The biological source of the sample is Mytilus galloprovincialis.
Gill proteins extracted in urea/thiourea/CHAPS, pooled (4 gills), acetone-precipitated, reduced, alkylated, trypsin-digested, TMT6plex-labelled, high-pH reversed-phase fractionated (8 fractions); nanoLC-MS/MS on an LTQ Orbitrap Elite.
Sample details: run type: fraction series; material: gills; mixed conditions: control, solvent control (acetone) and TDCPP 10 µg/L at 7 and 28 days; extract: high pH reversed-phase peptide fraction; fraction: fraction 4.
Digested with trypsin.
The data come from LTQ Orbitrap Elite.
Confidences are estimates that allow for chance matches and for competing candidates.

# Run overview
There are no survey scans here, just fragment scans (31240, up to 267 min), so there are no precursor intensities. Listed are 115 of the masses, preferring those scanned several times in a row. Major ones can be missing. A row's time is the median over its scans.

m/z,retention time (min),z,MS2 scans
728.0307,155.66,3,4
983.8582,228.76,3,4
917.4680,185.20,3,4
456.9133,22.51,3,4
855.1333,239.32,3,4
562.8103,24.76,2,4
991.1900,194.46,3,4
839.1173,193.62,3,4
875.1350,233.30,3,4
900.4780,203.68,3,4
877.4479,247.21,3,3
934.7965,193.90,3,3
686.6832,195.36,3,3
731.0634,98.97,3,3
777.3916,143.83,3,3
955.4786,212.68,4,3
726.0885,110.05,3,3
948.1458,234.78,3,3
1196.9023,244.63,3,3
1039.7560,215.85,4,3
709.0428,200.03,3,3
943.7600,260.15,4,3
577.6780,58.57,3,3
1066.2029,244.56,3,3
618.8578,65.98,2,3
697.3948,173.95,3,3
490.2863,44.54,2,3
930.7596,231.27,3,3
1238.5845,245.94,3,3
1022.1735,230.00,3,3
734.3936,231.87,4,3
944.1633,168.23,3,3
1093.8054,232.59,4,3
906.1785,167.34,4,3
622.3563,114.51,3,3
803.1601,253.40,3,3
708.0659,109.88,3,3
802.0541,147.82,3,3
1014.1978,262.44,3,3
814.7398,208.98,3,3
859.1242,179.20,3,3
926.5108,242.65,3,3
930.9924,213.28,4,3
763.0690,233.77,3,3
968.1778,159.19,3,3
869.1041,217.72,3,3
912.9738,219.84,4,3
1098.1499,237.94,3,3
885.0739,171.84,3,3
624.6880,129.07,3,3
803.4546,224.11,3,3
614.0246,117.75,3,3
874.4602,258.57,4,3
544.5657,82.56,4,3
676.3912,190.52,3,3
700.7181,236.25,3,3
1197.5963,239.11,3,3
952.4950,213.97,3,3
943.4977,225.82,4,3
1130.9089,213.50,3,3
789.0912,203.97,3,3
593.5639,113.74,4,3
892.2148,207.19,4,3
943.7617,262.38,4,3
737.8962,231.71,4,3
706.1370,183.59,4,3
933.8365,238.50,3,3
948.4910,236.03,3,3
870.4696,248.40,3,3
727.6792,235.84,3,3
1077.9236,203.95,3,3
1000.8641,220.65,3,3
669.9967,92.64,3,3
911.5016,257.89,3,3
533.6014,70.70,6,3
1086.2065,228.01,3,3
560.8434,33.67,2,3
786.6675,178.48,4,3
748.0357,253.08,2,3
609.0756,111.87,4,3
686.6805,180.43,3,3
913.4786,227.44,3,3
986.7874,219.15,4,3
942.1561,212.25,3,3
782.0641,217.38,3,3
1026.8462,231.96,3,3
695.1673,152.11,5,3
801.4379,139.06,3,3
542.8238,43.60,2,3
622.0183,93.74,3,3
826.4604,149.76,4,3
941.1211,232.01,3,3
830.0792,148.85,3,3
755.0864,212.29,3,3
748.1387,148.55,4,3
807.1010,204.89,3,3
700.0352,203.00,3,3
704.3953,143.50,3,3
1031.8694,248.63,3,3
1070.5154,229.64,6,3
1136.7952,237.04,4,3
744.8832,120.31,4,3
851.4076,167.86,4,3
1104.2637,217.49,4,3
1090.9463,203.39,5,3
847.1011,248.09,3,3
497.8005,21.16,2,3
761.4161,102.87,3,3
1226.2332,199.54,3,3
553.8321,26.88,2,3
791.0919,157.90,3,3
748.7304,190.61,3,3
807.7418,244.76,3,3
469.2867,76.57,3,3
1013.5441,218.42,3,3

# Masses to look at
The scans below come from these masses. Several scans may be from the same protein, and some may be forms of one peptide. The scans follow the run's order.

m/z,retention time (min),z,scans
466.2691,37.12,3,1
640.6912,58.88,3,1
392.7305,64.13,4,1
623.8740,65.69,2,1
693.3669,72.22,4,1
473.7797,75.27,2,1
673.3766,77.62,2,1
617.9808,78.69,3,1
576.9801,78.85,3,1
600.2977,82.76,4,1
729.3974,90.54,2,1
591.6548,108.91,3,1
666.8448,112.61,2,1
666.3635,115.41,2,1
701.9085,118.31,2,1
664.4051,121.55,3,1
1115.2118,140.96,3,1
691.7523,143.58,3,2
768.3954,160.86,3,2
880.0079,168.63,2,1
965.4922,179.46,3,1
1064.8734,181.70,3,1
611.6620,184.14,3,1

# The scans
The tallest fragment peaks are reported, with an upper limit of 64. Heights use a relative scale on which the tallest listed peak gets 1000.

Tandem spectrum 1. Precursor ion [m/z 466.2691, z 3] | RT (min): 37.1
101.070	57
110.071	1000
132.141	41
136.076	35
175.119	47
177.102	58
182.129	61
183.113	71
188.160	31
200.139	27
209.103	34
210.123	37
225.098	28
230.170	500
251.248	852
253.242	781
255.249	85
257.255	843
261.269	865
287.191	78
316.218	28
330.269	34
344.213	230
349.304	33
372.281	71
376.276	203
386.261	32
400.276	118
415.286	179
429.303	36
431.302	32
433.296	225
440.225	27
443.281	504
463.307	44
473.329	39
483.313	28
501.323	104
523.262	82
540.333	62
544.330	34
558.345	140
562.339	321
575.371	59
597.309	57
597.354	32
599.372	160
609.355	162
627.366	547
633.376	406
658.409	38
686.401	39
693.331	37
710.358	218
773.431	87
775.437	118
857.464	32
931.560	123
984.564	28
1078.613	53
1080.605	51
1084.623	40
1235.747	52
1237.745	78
Candidate: (tmt)-NVPSHAEGK(tmt) 99%
Protein: Uncharacterized protein (MGAL_10B086313, A0A8B6H7L9)
Explained peaks: 110.071: immonium H; 230.170: intact tag; 316.218: a1; 344.213: b1; 376.276: y1; 415.286: a2; 433.296: y2; 443.281: b2; 540.333: b3; 544.330: y3-H2O; 562.339: y3; 599.372: a4; 609.355: b4-H2O; 627.366: b4; 633.376: y4; 857.464: y6

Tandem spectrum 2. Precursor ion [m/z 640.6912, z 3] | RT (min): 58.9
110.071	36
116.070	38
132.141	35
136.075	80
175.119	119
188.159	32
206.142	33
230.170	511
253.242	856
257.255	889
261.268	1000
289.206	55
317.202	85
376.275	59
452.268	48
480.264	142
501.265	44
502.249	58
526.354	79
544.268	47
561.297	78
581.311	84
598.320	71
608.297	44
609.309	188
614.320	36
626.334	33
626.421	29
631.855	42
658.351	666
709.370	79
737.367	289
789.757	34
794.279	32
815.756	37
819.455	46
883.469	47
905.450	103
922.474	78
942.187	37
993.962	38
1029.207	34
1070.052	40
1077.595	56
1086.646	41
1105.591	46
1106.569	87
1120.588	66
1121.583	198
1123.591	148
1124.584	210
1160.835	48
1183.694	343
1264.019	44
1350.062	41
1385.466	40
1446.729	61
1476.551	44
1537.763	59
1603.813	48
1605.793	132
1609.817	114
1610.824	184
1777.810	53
Candidate: (tmt)-SYEQPAK(tmt)PPTTSR 99%
Protein: Uncharacterized protein (MGAL_10B086313, A0A8B6H7L9)
Explained peaks: 136.075: immonium Y; 175.119: y1; 230.170: intact tag; 289.206: a1; 317.202: b1; 452.268: a2; 480.264: b2; 526.354: internal PAK(tmt); 544.268: y5-NH3; 561.297: y5; 581.311: a3; 609.309: b3; 631.855: b7++; 658.351: y6; 709.370: a4; 737.367: b4; 905.450: b6; 1086.646: y8; 1183.694: y9

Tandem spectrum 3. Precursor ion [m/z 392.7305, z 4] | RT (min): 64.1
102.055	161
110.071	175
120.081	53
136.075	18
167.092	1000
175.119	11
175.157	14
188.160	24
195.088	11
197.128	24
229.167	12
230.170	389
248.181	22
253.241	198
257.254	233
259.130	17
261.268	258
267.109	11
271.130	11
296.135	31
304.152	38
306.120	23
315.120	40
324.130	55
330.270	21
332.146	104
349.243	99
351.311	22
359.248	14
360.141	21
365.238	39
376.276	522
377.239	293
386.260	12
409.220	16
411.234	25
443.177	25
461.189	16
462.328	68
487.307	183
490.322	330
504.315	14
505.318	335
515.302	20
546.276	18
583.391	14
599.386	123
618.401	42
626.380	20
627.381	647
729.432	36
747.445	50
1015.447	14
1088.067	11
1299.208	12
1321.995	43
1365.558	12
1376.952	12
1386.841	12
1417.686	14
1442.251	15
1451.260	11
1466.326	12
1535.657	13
Candidate: (tmt)-FLHPANGPEK(tmt) 70% / something else 30%
Protein: Peptidase A2 domain-containing protein (MGAL_10B054302, A0A8B6E390), if the peptide is right
Explained peaks: 102.055: immonium E; 110.071: immonium H; 120.081: immonium F; 230.170: intact tag; 349.243: a1; 359.248: y1-NH3; 376.276: y1; 377.239: b1; 462.328: a2; 487.307: y2-H2O; 490.322: b2; 505.318: y2; 599.386: a3; 627.381: b3

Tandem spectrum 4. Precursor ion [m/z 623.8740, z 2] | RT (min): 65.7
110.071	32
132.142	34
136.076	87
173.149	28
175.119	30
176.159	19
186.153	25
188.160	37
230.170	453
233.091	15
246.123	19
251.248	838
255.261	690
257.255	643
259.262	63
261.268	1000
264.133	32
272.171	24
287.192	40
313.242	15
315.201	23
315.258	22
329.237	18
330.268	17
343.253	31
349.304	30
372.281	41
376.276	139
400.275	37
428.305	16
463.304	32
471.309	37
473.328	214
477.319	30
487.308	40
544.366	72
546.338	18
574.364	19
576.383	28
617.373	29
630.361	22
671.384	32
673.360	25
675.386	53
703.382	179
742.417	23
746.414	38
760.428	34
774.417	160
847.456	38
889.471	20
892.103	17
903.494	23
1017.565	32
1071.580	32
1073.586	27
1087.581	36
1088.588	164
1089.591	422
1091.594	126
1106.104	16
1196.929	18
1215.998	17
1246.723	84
Candidate: EK(tmt)DTAPK(tmt) 25% / something else 75%
Protein: Uncharacterized protein (MGAL_10B000373, A0A8B6EN21), if the peptide is right
Explained peaks: 230.170: intact tag; 376.276: y1; 473.328: y2; 487.308: b2; 544.366: y3; 675.386: a4; 703.382: b4; 774.417: b5

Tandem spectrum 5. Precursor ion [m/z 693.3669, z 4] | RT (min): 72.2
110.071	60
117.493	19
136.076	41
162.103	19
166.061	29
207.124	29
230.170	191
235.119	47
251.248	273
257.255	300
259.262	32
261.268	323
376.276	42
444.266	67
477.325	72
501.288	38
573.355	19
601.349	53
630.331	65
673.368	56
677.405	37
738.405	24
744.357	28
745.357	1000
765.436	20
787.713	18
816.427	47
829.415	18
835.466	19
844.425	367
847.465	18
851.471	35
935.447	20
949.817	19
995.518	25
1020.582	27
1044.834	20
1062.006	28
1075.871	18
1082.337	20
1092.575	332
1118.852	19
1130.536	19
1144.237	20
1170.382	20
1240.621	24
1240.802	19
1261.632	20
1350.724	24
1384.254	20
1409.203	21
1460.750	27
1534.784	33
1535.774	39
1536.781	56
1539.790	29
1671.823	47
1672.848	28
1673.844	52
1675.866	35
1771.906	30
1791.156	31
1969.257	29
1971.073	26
Candidate: (tmt)-VDGEDVPHGEGK(tmt)PGSSSAETK(tmt) 99%
Protein: Laminin, alpha 3/5 (MGAL_10B077704, A0A8B6G9Q8)
Explained peaks: 110.071: immonium H; 207.124: internal PH-CO; 230.170: intact tag; 235.119: internal PH; 376.276: y1; 444.266: b2; 477.325: y2; 501.288: b3; 601.349: internal GEGK(tmt); 630.331: b4; 677.405: y4; 745.357: b5; 816.427: a6; 835.466: internal PHGEGK(tmt); 844.425: b6; 851.471: y6; 995.518: y8; 1092.575: y9

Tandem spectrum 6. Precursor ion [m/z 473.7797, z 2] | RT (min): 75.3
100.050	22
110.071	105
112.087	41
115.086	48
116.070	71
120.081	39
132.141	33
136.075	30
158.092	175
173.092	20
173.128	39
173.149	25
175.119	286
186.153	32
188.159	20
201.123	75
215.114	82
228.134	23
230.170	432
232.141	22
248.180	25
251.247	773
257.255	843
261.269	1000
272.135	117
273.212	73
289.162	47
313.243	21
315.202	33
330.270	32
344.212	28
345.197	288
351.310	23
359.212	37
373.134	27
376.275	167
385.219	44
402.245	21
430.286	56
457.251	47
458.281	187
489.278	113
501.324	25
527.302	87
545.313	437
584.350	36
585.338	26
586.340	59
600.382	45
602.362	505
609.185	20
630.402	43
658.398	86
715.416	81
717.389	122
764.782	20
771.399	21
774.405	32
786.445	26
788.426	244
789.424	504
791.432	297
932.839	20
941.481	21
Candidate: (tmt)-DISLGGR 98%
Protein: Laminin, alpha 3/5 (MGAL_10B077704, A0A8B6G9Q8)
Explained peaks: 112.087: immonium R-NH3; 158.092: y1-NH3; 175.119: y1; 215.114: y2-NH3; 228.134: internal LGG; 230.170: intact tag; 232.141: y2; 272.135: y3-NH3; 289.162: y3; 345.197: b1; 385.219: y4-NH3; 402.245: y4; 430.286: a2; 458.281: b2; 489.278: y5; 527.302: b3-H2O; 545.313: b3; 584.350: y6-H2O; 585.338: y6-NH3; 602.362: y6; 630.402: a4; 658.398: b4; 715.416: b5

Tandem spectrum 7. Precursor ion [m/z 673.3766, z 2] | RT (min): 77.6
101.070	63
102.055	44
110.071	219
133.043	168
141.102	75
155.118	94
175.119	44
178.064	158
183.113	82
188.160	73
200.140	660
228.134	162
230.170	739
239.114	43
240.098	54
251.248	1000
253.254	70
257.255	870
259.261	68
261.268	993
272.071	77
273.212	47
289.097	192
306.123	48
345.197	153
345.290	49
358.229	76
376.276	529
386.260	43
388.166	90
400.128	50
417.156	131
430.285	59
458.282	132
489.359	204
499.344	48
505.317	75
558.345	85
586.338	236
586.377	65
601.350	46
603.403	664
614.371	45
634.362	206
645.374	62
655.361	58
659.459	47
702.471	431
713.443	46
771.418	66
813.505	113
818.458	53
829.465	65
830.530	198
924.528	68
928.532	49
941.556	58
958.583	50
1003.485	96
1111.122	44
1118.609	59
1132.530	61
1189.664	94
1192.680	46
Candidate: NIC(cam)QQVNIK(tmt) 99%
Protein: Eukaryotic translation initiation factor 3 subunit A (MGAL_10B047468, A0A8B6EYI6)
Explained peaks: 101.070: immonium Q; 133.043: immonium C(cam); 200.140: a2; 228.134: b2; 230.170: intact tag; 376.276: y1; 388.166: b3; 417.156: internal C(cam)QQ; 489.359: y2; 586.377: y3-NH3; 603.403: y3; 702.471: y4; 813.505: y5-NH3; 830.530: y5; 941.556: y6-NH3; 958.583: y6; 1118.609: y7

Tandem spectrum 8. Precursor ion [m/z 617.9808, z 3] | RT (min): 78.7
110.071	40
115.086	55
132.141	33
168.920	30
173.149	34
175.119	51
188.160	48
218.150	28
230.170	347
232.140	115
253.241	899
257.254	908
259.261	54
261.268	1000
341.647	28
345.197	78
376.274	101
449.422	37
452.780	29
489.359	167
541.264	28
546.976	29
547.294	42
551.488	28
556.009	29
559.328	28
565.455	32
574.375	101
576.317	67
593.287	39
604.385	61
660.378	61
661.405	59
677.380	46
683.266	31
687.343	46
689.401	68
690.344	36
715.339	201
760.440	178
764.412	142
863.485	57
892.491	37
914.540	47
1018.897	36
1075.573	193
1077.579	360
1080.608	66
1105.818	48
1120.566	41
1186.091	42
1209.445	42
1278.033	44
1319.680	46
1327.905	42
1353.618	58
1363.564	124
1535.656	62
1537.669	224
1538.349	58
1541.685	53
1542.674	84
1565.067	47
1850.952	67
Candidate: (tmt)-DAC(cam)RPC(cam)VC(cam)DLK(tmt) 90%
Protein: Laminin, alpha 3/5 (MGAL_10B077704, A0A8B6G9Q8)
Explained peaks: 230.170: intact tag; 345.197: b1; 376.274: y1; 489.359: y2; 604.385: y3; 715.339: b4-NH3; 764.412: y4; 863.485: y5; 1120.566: y7; 1363.564: b9

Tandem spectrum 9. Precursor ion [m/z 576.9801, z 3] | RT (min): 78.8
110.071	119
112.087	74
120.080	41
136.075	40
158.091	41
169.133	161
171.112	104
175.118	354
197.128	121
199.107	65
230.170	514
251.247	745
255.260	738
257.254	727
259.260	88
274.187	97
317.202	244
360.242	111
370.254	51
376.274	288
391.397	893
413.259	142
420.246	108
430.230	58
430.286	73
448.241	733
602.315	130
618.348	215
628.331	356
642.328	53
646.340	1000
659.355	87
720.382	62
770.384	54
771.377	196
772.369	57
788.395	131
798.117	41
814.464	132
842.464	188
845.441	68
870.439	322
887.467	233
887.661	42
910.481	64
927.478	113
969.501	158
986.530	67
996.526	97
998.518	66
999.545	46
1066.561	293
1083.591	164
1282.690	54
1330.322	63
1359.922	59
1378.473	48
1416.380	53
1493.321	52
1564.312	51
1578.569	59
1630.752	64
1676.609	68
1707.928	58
Candidate: (tmt)-SMPTPVVENDVRR 99%
Protein: Laminin, alpha 3/5 (MGAL_10B077704, A0A8B6G9Q8)
Explained peaks: 112.087: immonium R-NH3; 158.091: y1-NH3; 169.133: internal PV-CO; 171.112: internal PT-CO; 175.118: y1; 197.128: internal PV; 199.107: internal PT; 230.170: intact tag; 317.202: b1; 413.259: y3-NH3; 420.246: a2; 430.230: b2-H2O; 430.286: y3; 448.241: b2; 618.348: a4; 628.331: b4-H2O; 642.328: y5-NH3; 646.340: b4; 659.355: y5; 770.384: y6-H2O; 771.377: y6-NH3; 788.395: y6; 814.464: a6; 842.464: b6; 870.439: y7-NH3; 887.467: y7; 969.501: y8-NH3; 986.530: y8; 1066.561: y9-NH3; 1083.591: y9

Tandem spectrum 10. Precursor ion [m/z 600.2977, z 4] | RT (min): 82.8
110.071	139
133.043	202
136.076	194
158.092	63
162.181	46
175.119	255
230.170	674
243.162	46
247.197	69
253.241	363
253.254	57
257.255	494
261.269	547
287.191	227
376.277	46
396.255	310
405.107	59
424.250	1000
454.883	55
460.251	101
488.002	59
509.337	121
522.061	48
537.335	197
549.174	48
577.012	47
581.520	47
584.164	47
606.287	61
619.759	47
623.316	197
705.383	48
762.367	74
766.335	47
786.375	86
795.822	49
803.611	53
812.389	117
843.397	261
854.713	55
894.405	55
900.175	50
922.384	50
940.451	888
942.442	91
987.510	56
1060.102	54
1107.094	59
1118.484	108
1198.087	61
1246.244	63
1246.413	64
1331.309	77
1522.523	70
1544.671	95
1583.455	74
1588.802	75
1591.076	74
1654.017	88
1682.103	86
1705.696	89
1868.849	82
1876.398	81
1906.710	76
Candidate: (tmt)-GHIC(cam)DEC(cam)K(tmt)PGYYGLDR 99%
Protein: Laminin, alpha 3/5 (MGAL_10B077704, A0A8B6G9Q8)
Explained peaks: 110.071: immonium H; 133.043: immonium C(cam); 136.076: immonium Y; 158.092: y1-NH3; 175.119: y1; 230.170: intact tag; 287.191: b1; 396.255: a2; 405.107: internal C(cam)DE; 424.250: b2; 460.251: y4; 509.337: a3; 537.335: b3; 606.287: y5-NH3; 623.316: y5; 762.367: internal DEC(cam)K(tmt); 786.375: y6; 812.389: b5; 843.397: y7; 940.451: y8

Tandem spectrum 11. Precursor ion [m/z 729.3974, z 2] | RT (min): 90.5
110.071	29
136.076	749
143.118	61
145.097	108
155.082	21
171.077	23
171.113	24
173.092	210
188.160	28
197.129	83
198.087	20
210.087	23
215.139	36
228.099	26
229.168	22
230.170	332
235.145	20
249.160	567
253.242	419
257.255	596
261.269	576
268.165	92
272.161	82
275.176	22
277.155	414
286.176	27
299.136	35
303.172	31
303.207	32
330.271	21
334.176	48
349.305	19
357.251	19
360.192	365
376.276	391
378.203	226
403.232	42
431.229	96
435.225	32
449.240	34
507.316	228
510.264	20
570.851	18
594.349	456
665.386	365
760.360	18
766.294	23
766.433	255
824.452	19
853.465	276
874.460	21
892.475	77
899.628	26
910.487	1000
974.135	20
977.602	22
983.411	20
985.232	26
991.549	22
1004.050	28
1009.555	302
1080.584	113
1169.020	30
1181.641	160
Candidate: YLTAVGSTASMK(tmt) 99%
Protein: Isoform a (AM593_03519, A0A3L5TRU1)
Explained peaks: 136.076: immonium Y; 143.118: internal AV-CO; 145.097: internal TA-CO; 155.082: internal TA-H2O; 171.113: internal AV; 173.092: internal TA; 197.129: internal LT-H2O; 215.139: internal LT; 230.170: intact tag; 249.160: a2; 268.165: internal LTA-H2O; 272.161: internal TAV; 277.155: b2; 286.176: internal LTA; 360.192: b3-H2O; 376.276: y1; 378.203: b3; 431.229: b4-H2O; 449.240: b4; 507.316: y2; 594.349: y3; 665.386: y4; 766.433: y5; 853.465: y6; 892.475: y7-H2O; 910.487: y7; 991.549: y8-H2O; 1009.555: y8; 1080.584: y9; 1181.641: y10

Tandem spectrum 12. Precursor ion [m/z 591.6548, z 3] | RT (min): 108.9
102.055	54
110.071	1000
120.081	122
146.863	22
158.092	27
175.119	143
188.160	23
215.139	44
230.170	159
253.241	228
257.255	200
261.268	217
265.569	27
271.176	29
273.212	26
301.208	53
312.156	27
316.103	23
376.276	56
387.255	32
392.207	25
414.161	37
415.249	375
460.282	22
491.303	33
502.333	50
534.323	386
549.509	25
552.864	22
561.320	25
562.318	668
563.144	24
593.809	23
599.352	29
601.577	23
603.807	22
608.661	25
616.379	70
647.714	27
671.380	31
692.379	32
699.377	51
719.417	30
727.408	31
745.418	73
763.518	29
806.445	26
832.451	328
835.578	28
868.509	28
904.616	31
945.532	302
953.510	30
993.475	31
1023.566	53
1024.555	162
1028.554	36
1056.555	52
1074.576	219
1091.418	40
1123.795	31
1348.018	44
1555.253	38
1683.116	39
Candidate: (tmt)-ANFHELSENTLIR 99%
Protein: Transmembrane protein 143 (MGAL_10B009482, A0A8B6FQ82)
Explained peaks: 102.055: immonium E; 110.071: immonium H; 120.081: immonium F; 158.092: y1-NH3; 175.119: y1; 215.139: internal TL; 230.170: intact tag; 271.176: y2-NH3; 273.212: a1; 301.208: b1; 387.255: a2; 415.249: b2; 502.333: y4; 534.323: a3; 562.318: b3; 599.352: y5-NH3; 616.379: y5; 671.380: a4; 699.377: b4; 727.408: y6-H2O; 745.418: y6; 832.451: y7; 945.532: y8; 1074.576: y9

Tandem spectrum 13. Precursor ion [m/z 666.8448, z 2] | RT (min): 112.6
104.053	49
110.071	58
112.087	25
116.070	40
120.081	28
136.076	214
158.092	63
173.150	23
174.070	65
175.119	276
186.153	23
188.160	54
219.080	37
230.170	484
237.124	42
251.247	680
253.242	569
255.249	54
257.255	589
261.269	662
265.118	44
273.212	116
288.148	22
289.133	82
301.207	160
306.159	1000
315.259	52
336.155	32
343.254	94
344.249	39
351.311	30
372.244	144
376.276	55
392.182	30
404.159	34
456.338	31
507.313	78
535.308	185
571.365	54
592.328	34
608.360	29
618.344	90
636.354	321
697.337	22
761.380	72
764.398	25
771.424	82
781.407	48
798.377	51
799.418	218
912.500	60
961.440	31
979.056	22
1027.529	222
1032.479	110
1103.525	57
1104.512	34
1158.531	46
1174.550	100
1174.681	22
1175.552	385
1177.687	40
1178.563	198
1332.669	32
Candidate: (tmt)-AAYTYIDMR 99%
Protein: Formimidoyltransferase-cyclodeaminase (MGAL_10B006279, A0A8B6BG81)
Explained peaks: 104.053: immonium M; 112.087: immonium R-NH3; 136.076: immonium Y; 158.092: y1-NH3; 175.119: y1; 230.170: intact tag; 237.124: internal YT-CO; 265.118: internal YT; 273.212: a1; 288.148: y2-H2O; 289.133: y2-NH3; 301.207: b1; 306.159: y2; 336.155: internal AYT; 344.249: a2; 372.244: b2; 392.182: internal YID; 404.159: y3-NH3; 507.313: a3; 535.308: b3; 608.360: a4; 618.344: b4-H2O; 636.354: b4; 697.337: y5; 771.424: a5; 781.407: b5-H2O; 798.377: y6; 799.418: b5; 912.500: b6; 961.440: y7; 1027.529: b7; 1032.479: y8

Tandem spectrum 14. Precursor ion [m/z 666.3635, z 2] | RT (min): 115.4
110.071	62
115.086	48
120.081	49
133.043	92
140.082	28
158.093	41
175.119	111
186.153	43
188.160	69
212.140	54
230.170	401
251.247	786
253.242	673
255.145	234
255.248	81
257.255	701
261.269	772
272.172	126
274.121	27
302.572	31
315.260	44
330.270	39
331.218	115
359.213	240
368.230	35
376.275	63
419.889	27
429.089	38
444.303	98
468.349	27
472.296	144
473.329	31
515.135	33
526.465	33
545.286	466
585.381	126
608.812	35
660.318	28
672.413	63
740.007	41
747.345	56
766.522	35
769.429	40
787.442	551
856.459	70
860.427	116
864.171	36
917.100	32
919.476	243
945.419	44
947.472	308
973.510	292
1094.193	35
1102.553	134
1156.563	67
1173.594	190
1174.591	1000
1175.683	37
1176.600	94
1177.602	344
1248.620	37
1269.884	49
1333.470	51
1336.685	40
Candidate: (tmt)-EILSDC(cam)LPR 99%
Protein: DnaJ homolog subfamily B member 5 (MGAL_10B077170, A0A8B6FT00)
Explained peaks: 133.043: immonium C(cam); 158.093: y1-NH3; 175.119: y1; 230.170: intact tag; 255.145: y2-NH3; 272.172: y2; 331.218: a1; 359.213: b1; 368.230: y3-NH3; 444.303: a2; 472.296: b2; 545.286: y4; 585.381: b3; 660.318: y5; 672.413: b4; 747.345: y6; 769.429: b5-H2O; 787.442: b5; 860.427: y7; 919.476: a6; 947.472: b6; 973.510: y8

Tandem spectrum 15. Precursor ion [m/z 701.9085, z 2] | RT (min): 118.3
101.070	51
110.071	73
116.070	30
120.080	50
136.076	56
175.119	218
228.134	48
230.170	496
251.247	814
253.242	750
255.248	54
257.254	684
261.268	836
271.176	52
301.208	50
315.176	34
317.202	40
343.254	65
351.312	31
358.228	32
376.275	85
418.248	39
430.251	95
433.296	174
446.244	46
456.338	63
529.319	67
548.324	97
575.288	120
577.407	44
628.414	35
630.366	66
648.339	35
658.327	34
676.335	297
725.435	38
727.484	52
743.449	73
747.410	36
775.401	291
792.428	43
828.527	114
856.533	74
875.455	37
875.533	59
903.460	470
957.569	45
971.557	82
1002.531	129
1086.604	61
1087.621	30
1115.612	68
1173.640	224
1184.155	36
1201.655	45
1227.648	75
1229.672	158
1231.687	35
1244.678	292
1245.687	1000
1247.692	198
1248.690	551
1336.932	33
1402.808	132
Candidate: (tmt)-SEETVQVLLR 99%
Protein: Serine/threonine-protein phosphatase 6 regulatory ankyrin repeat subunit A (MGAL_10B079087, A0A8B6F7G8)
Explained peaks: 101.070: immonium Q; 175.119: y1; 230.170: intact tag; 271.176: y2-NH3; 317.202: b1; 418.248: a2; 446.244: b2; 575.288: b3; 628.414: y5; 648.339: a4; 658.327: b4-H2O; 676.335: b4; 727.484: y6; 747.410: a5; 775.401: b5; 828.527: y7; 903.460: b6; 957.569: y8; 1002.531: b7; 1086.604: y9; 1087.621: a8; 1115.612: b8; 1402.808: precursor

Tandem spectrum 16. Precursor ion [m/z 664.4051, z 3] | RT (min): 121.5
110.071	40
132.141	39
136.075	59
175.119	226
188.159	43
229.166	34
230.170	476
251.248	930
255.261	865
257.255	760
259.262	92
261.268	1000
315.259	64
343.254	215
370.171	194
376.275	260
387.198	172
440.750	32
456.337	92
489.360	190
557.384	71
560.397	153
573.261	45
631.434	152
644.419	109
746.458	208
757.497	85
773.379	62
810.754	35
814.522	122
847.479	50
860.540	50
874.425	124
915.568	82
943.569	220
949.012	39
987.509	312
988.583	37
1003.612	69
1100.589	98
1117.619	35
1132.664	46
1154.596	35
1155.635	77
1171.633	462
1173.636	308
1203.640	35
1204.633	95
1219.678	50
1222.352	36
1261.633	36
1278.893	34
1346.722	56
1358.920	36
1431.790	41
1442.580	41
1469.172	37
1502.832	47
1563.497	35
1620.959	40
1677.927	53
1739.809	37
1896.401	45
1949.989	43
Candidate: (tmt)-SK(tmt)VTEEIDAAIK(tmt) 90%
Protein: Formimidoyltransferase-cyclodeaminase (MGAL_10B006279, A0A8B6BG81)
Explained peaks: 230.170: intact tag; 376.275: y1; 489.360: y2; 560.397: y3; 631.434: y4; 746.458: y5; 988.583: y7; 1003.612: b5; 1100.589: y8-NH3; 1117.619: y8; 1132.664: b6; 1431.790: b9; 1502.832: b10

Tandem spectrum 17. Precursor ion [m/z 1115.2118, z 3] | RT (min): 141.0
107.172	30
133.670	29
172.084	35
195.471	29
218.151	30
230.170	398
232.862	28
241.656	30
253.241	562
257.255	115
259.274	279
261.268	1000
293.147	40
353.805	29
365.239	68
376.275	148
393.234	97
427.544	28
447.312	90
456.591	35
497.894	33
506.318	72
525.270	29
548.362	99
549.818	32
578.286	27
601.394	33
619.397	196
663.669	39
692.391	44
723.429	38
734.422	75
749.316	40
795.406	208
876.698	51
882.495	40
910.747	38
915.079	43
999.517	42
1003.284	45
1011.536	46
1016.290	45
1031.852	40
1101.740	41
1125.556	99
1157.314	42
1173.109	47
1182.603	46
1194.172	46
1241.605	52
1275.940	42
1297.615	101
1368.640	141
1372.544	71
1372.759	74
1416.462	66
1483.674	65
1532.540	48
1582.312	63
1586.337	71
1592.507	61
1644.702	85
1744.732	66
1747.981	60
Candidate: (tmt)-YLSSDK(tmt)YGNITC(cam)DAGDDEFDATAK(tmt) 99%
Protein: Isoform a (AM593_03519, A0A3L5TRU1)
Explained peaks: 230.170: intact tag; 365.239: a1; 376.275: y1; 393.234: b1; 447.312: y2; 506.318: b2; 548.362: y3; 601.394: y4-H2O; 619.397: y4; 692.391: internal K(tmt)YGN; 734.422: y5; 795.406: b5; 1125.556: y8; 1297.615: y10; 1368.640: y11; 1372.759: b8; 1483.674: y12; 1744.732: y14

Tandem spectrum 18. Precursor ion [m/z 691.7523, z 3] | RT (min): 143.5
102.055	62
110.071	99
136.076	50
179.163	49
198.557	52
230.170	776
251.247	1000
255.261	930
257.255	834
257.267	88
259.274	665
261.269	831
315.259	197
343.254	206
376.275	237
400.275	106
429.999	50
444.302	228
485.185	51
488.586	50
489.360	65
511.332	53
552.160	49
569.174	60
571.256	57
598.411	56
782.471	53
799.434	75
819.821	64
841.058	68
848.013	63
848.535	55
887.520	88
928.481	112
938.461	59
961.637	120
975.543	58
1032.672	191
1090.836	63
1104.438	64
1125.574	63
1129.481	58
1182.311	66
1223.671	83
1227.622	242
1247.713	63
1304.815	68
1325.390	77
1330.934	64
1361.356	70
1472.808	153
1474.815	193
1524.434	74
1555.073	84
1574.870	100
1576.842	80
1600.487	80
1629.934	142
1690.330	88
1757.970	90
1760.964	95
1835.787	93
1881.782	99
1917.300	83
Candidate: (tmt)-LTPEEEIADK(tmt)LK(tmt) 99%
Protein: Translation initiation factor 3 subunit J (MGAL_10B060697, A0A8B6BXP6)
Explained peaks: 102.055: immonium E; 230.170: intact tag; 315.259: a1; 343.254: b1; 376.275: y1; 444.302: b2; 489.360: y2; 799.434: b5; 928.481: b6; 961.637: y4; 1032.672: y5; 1227.622: b9; 1629.934: y10

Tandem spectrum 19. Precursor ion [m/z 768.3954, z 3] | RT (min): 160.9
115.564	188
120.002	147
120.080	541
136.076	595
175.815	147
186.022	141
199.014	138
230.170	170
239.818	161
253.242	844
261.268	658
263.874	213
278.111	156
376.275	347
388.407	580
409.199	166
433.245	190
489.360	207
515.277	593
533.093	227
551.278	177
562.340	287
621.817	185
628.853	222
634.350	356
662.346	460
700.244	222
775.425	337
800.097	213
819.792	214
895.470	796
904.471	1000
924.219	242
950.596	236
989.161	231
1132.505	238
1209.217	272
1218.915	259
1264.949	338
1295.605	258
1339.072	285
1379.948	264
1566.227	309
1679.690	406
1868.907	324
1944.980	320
Candidate: (tmt)-GNNFLEYNNIGEFGEK(tmt) 99%
Protein: EF-hand domain-containing protein (MGAL_10B025752, A0A8B6DQY3)
Explained peaks: 120.080: immonium F; 136.076: immonium Y; 230.170: intact tag; 376.275: y1; 515.277: b3; 562.340: y3; 634.350: a4; 662.346: b4; 775.425: b5; 895.470: y6; 904.471: b6

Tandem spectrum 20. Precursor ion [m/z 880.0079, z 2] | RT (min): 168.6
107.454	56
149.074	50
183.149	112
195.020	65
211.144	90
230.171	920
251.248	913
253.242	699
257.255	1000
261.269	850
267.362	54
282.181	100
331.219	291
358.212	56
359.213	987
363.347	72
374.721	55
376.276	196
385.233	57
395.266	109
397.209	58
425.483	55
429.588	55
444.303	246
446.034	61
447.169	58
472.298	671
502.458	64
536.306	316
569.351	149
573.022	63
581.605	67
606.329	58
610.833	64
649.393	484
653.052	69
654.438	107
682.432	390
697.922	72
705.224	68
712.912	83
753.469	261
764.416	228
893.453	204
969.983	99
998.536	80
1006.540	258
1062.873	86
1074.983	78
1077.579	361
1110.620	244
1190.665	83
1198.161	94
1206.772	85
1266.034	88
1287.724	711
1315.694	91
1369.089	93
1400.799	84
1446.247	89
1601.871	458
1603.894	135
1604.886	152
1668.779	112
Candidate: (tmt)-ELPIALEDIC(cam)K(tmt) 99%
Protein: DnaJ homolog subfamily B member 5 (MGAL_10B077170, A0A8B6FT00)
Explained peaks: 183.149: internal LP-CO; 211.144: internal LP; 230.171: intact tag; 282.181: internal PIA; 331.219: a1; 359.213: b1; 376.276: y1; 395.266: internal LPIA; 444.303: a2; 472.298: b2; 536.306: y2; 569.351: b3; 649.393: y3; 654.438: a4; 682.432: b4; 753.469: b5; 764.416: y4; 893.453: y5; 1006.540: y6; 1077.579: y7; 1110.620: b8; 1190.665: y8; 1287.724: y9; 1400.799: y10

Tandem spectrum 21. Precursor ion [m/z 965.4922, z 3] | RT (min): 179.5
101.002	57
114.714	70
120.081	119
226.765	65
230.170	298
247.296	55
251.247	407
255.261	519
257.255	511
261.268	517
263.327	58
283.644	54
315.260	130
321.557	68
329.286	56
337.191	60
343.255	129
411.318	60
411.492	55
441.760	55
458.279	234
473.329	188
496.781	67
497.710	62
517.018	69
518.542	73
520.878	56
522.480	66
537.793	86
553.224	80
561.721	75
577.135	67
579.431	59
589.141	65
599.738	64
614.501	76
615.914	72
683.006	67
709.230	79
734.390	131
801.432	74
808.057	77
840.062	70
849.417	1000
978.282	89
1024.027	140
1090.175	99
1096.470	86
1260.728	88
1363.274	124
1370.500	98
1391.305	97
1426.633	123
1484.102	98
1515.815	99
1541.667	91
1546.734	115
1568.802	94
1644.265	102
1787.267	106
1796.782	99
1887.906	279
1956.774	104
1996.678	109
Candidate: (tmt)-IDFEDPPNEDLEVDRFNFPK(tmt) 80% / something else 20%
Protein: Laminin, alpha 3/5 (MGAL_10B077704, A0A8B6G9Q8), if the peptide is right
Explained peaks: 120.081: immonium F; 230.170: intact tag; 315.260: a1; 343.255: b1; 458.279: b2; 473.329: y2; 553.224: internal PPNED; 734.390: b4; 849.417: b5

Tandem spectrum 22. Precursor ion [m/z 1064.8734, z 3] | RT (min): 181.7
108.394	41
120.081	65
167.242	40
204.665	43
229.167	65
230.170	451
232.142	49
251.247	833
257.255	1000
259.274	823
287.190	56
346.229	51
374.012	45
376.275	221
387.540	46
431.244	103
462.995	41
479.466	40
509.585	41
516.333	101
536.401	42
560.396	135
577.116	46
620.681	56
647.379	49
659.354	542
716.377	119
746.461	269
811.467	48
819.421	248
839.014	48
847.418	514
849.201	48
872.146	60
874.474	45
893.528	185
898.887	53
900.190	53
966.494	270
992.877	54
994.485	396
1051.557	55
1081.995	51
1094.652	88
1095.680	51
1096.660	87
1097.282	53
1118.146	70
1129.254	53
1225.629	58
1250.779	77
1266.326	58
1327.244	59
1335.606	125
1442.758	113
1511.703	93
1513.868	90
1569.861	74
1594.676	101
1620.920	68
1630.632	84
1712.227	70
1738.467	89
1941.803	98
Candidate: (tmt)-GSGIDGMFPEDEESFDK(tmt)FGEAIK(tmt) 99%
Protein: Translation initiation factor 3 subunit J (MGAL_10B060697, A0A8B6BXP6)
Explained peaks: 120.081: immonium F; 230.170: intact tag; 287.190: b1; 346.229: a2; 376.275: y1; 431.244: b3; 560.396: y3; 659.354: b5; 716.377: b6; 746.461: y5; 819.421: a7; 847.418: b7; 893.528: y6; 966.494: a8; 994.485: b8; 1250.779: y7; 1335.606: b11

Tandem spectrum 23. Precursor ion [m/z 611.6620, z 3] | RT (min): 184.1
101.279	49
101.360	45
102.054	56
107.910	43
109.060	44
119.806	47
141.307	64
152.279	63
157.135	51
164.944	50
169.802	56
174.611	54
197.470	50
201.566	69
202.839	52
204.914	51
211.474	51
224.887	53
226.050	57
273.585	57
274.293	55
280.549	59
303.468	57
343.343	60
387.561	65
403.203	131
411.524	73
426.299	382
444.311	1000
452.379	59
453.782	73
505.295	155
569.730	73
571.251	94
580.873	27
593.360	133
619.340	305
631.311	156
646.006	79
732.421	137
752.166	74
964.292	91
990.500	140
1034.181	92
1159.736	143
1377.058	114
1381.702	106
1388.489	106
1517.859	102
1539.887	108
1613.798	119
Candidate: (tmt)-FQNLEELVLDNNR 99%
Protein: Leucine-rich melanocyte differentiation-associated protein (MGAL_10B002644, A0A8B6DJN7)
Explained peaks: 102.054: immonium E; 403.203: y3; 505.295: b2; 619.340: b3; 631.311: y5; 732.421: b4; 990.500: b6

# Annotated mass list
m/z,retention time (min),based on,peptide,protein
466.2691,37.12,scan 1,(tmt)-NVPSHAEGK(tmt),Uncharacterized protein (A0A8B6H7L9)
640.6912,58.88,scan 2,(tmt)-SYEQPAK(tmt)PPTTSR,Uncharacterized protein (A0A8B6H7L9)
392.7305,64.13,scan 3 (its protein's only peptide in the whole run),(tmt)-FLHPANGPEK(tmt) (uncertain),"Peptidase A2 domain-containing protein (A0A8B6E390), if the peptide is right (rests on one peptide)"
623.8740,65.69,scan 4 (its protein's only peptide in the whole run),EK(tmt)DTAPK(tmt) (only a guess),"Uncharacterized protein (A0A8B6EN21), if the peptide is right (rests on one peptide)"
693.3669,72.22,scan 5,(tmt)-VDGEDVPHGEGK(tmt)PGSSSAETK(tmt),"Laminin, alpha 3/5 (A0A8B6G9Q8)"
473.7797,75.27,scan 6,(tmt)-DISLGGR,"Laminin, alpha 3/5 (A0A8B6G9Q8)"
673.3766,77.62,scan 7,NIC(cam)QQVNIK(tmt),Eukaryotic translation initiation factor 3 subunit A (A0A8B6EYI6)
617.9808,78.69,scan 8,(tmt)-DAC(cam)RPC(cam)VC(cam)DLK(tmt),"Laminin, alpha 3/5 (A0A8B6G9Q8)"
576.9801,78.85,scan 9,(tmt)-SMPTPVVENDVRR,"Laminin, alpha 3/5 (A0A8B6G9Q8)"
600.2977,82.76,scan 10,(tmt)-GHIC(cam)DEC(cam)K(tmt)PGYYGLDR,"Laminin, alpha 3/5 (A0A8B6G9Q8)"
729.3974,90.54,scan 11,YLTAVGSTASMK(tmt),Isoform a (A0A3L5TRU1)
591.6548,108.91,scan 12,(tmt)-ANFHELSENTLIR,Transmembrane protein 143 (A0A8B6FQ82)
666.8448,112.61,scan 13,(tmt)-AAYTYIDMR,Formimidoyltransferase-cyclodeaminase (A0A8B6BG81)
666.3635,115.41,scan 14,(tmt)-EILSDC(cam)LPR,DnaJ homolog subfamily B member 5 (A0A8B6FT00)
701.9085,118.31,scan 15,(tmt)-SEETVQVLLR,Serine/threonine-protein phosphatase 6 regulatory ankyrin repeat subunit A (A0A8B6F7G8)
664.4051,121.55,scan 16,(tmt)-SK(tmt)VTEEIDAAIK(tmt),Formimidoyltransferase-cyclodeaminase (A0A8B6BG81)
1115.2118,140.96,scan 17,(tmt)-YLSSDK(tmt)YGNITC(cam)DAGDDEFDATAK(tmt),Isoform a (A0A3L5TRU1)
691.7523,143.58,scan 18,(tmt)-LTPEEEIADK(tmt)LK(tmt),Translation initiation factor 3 subunit J (A0A8B6BXP6)
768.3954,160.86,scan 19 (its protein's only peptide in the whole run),(tmt)-GNNFLEYNNIGEFGEK(tmt),EF-hand domain-containing protein (A0A8B6DQY3) (rests on one peptide)
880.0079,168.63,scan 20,(tmt)-ELPIALEDIC(cam)K(tmt),DnaJ homolog subfamily B member 5 (A0A8B6FT00)
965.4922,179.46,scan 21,(tmt)-IDFEDPPNEDLEVDRFNFPK(tmt) (uncertain),"Laminin, alpha 3/5 (A0A8B6G9Q8), if the peptide is right"
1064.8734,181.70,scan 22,(tmt)-GSGIDGMFPEDEESFDK(tmt)FGEAIK(tmt),Translation initiation factor 3 subunit J (A0A8B6BXP6)
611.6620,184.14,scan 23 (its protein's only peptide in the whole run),(tmt)-FQNLEELVLDNNR,Leucine-rich melanocyte differentiation-associated protein (A0A8B6DJN7) (rests on one peptide)

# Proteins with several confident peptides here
- Scans 1 and 2: 2 peptides of Uncharacterized protein (MGAL_10B086313, A0A8B6H7L9). These scans cover residues 796-808 and 1007-1015 of its 1097 residues.
- Scans 5, 6, 8, 9 and 10: 5 peptides of Laminin, alpha 3/5 (MGAL_10B077704, A0A8B6G9Q8). These scans cover residues 282-288, 412-422, 730-745, 3453-3465 and 3576-3596 of its 3651 residues. Scan 21 may belong here too.
- Scans 11 and 17: 2 peptides of Isoform a (AM593_03519, A0A3L5TRU1). These scans cover residues 69-92 and 234-245 of its 502 residues.
- Scans 13 and 16: 2 peptides of Formimidoyltransferase-cyclodeaminase (MGAL_10B006279, A0A8B6BG81). These scans cover residues 68-76 and 551-562 of its 580 residues.
- Scans 14 and 20: 2 peptides of DnaJ homolog subfamily B member 5 (MGAL_10B077170, A0A8B6FT00). These scans cover residues 180-190 and 345-353 of its 354 residues.
- Scans 18 and 22: 2 peptides of Translation initiation factor 3 subunit J (MGAL_10B060697, A0A8B6BXP6). These scans cover residues 9-20 and 42-64 of its 157 residues.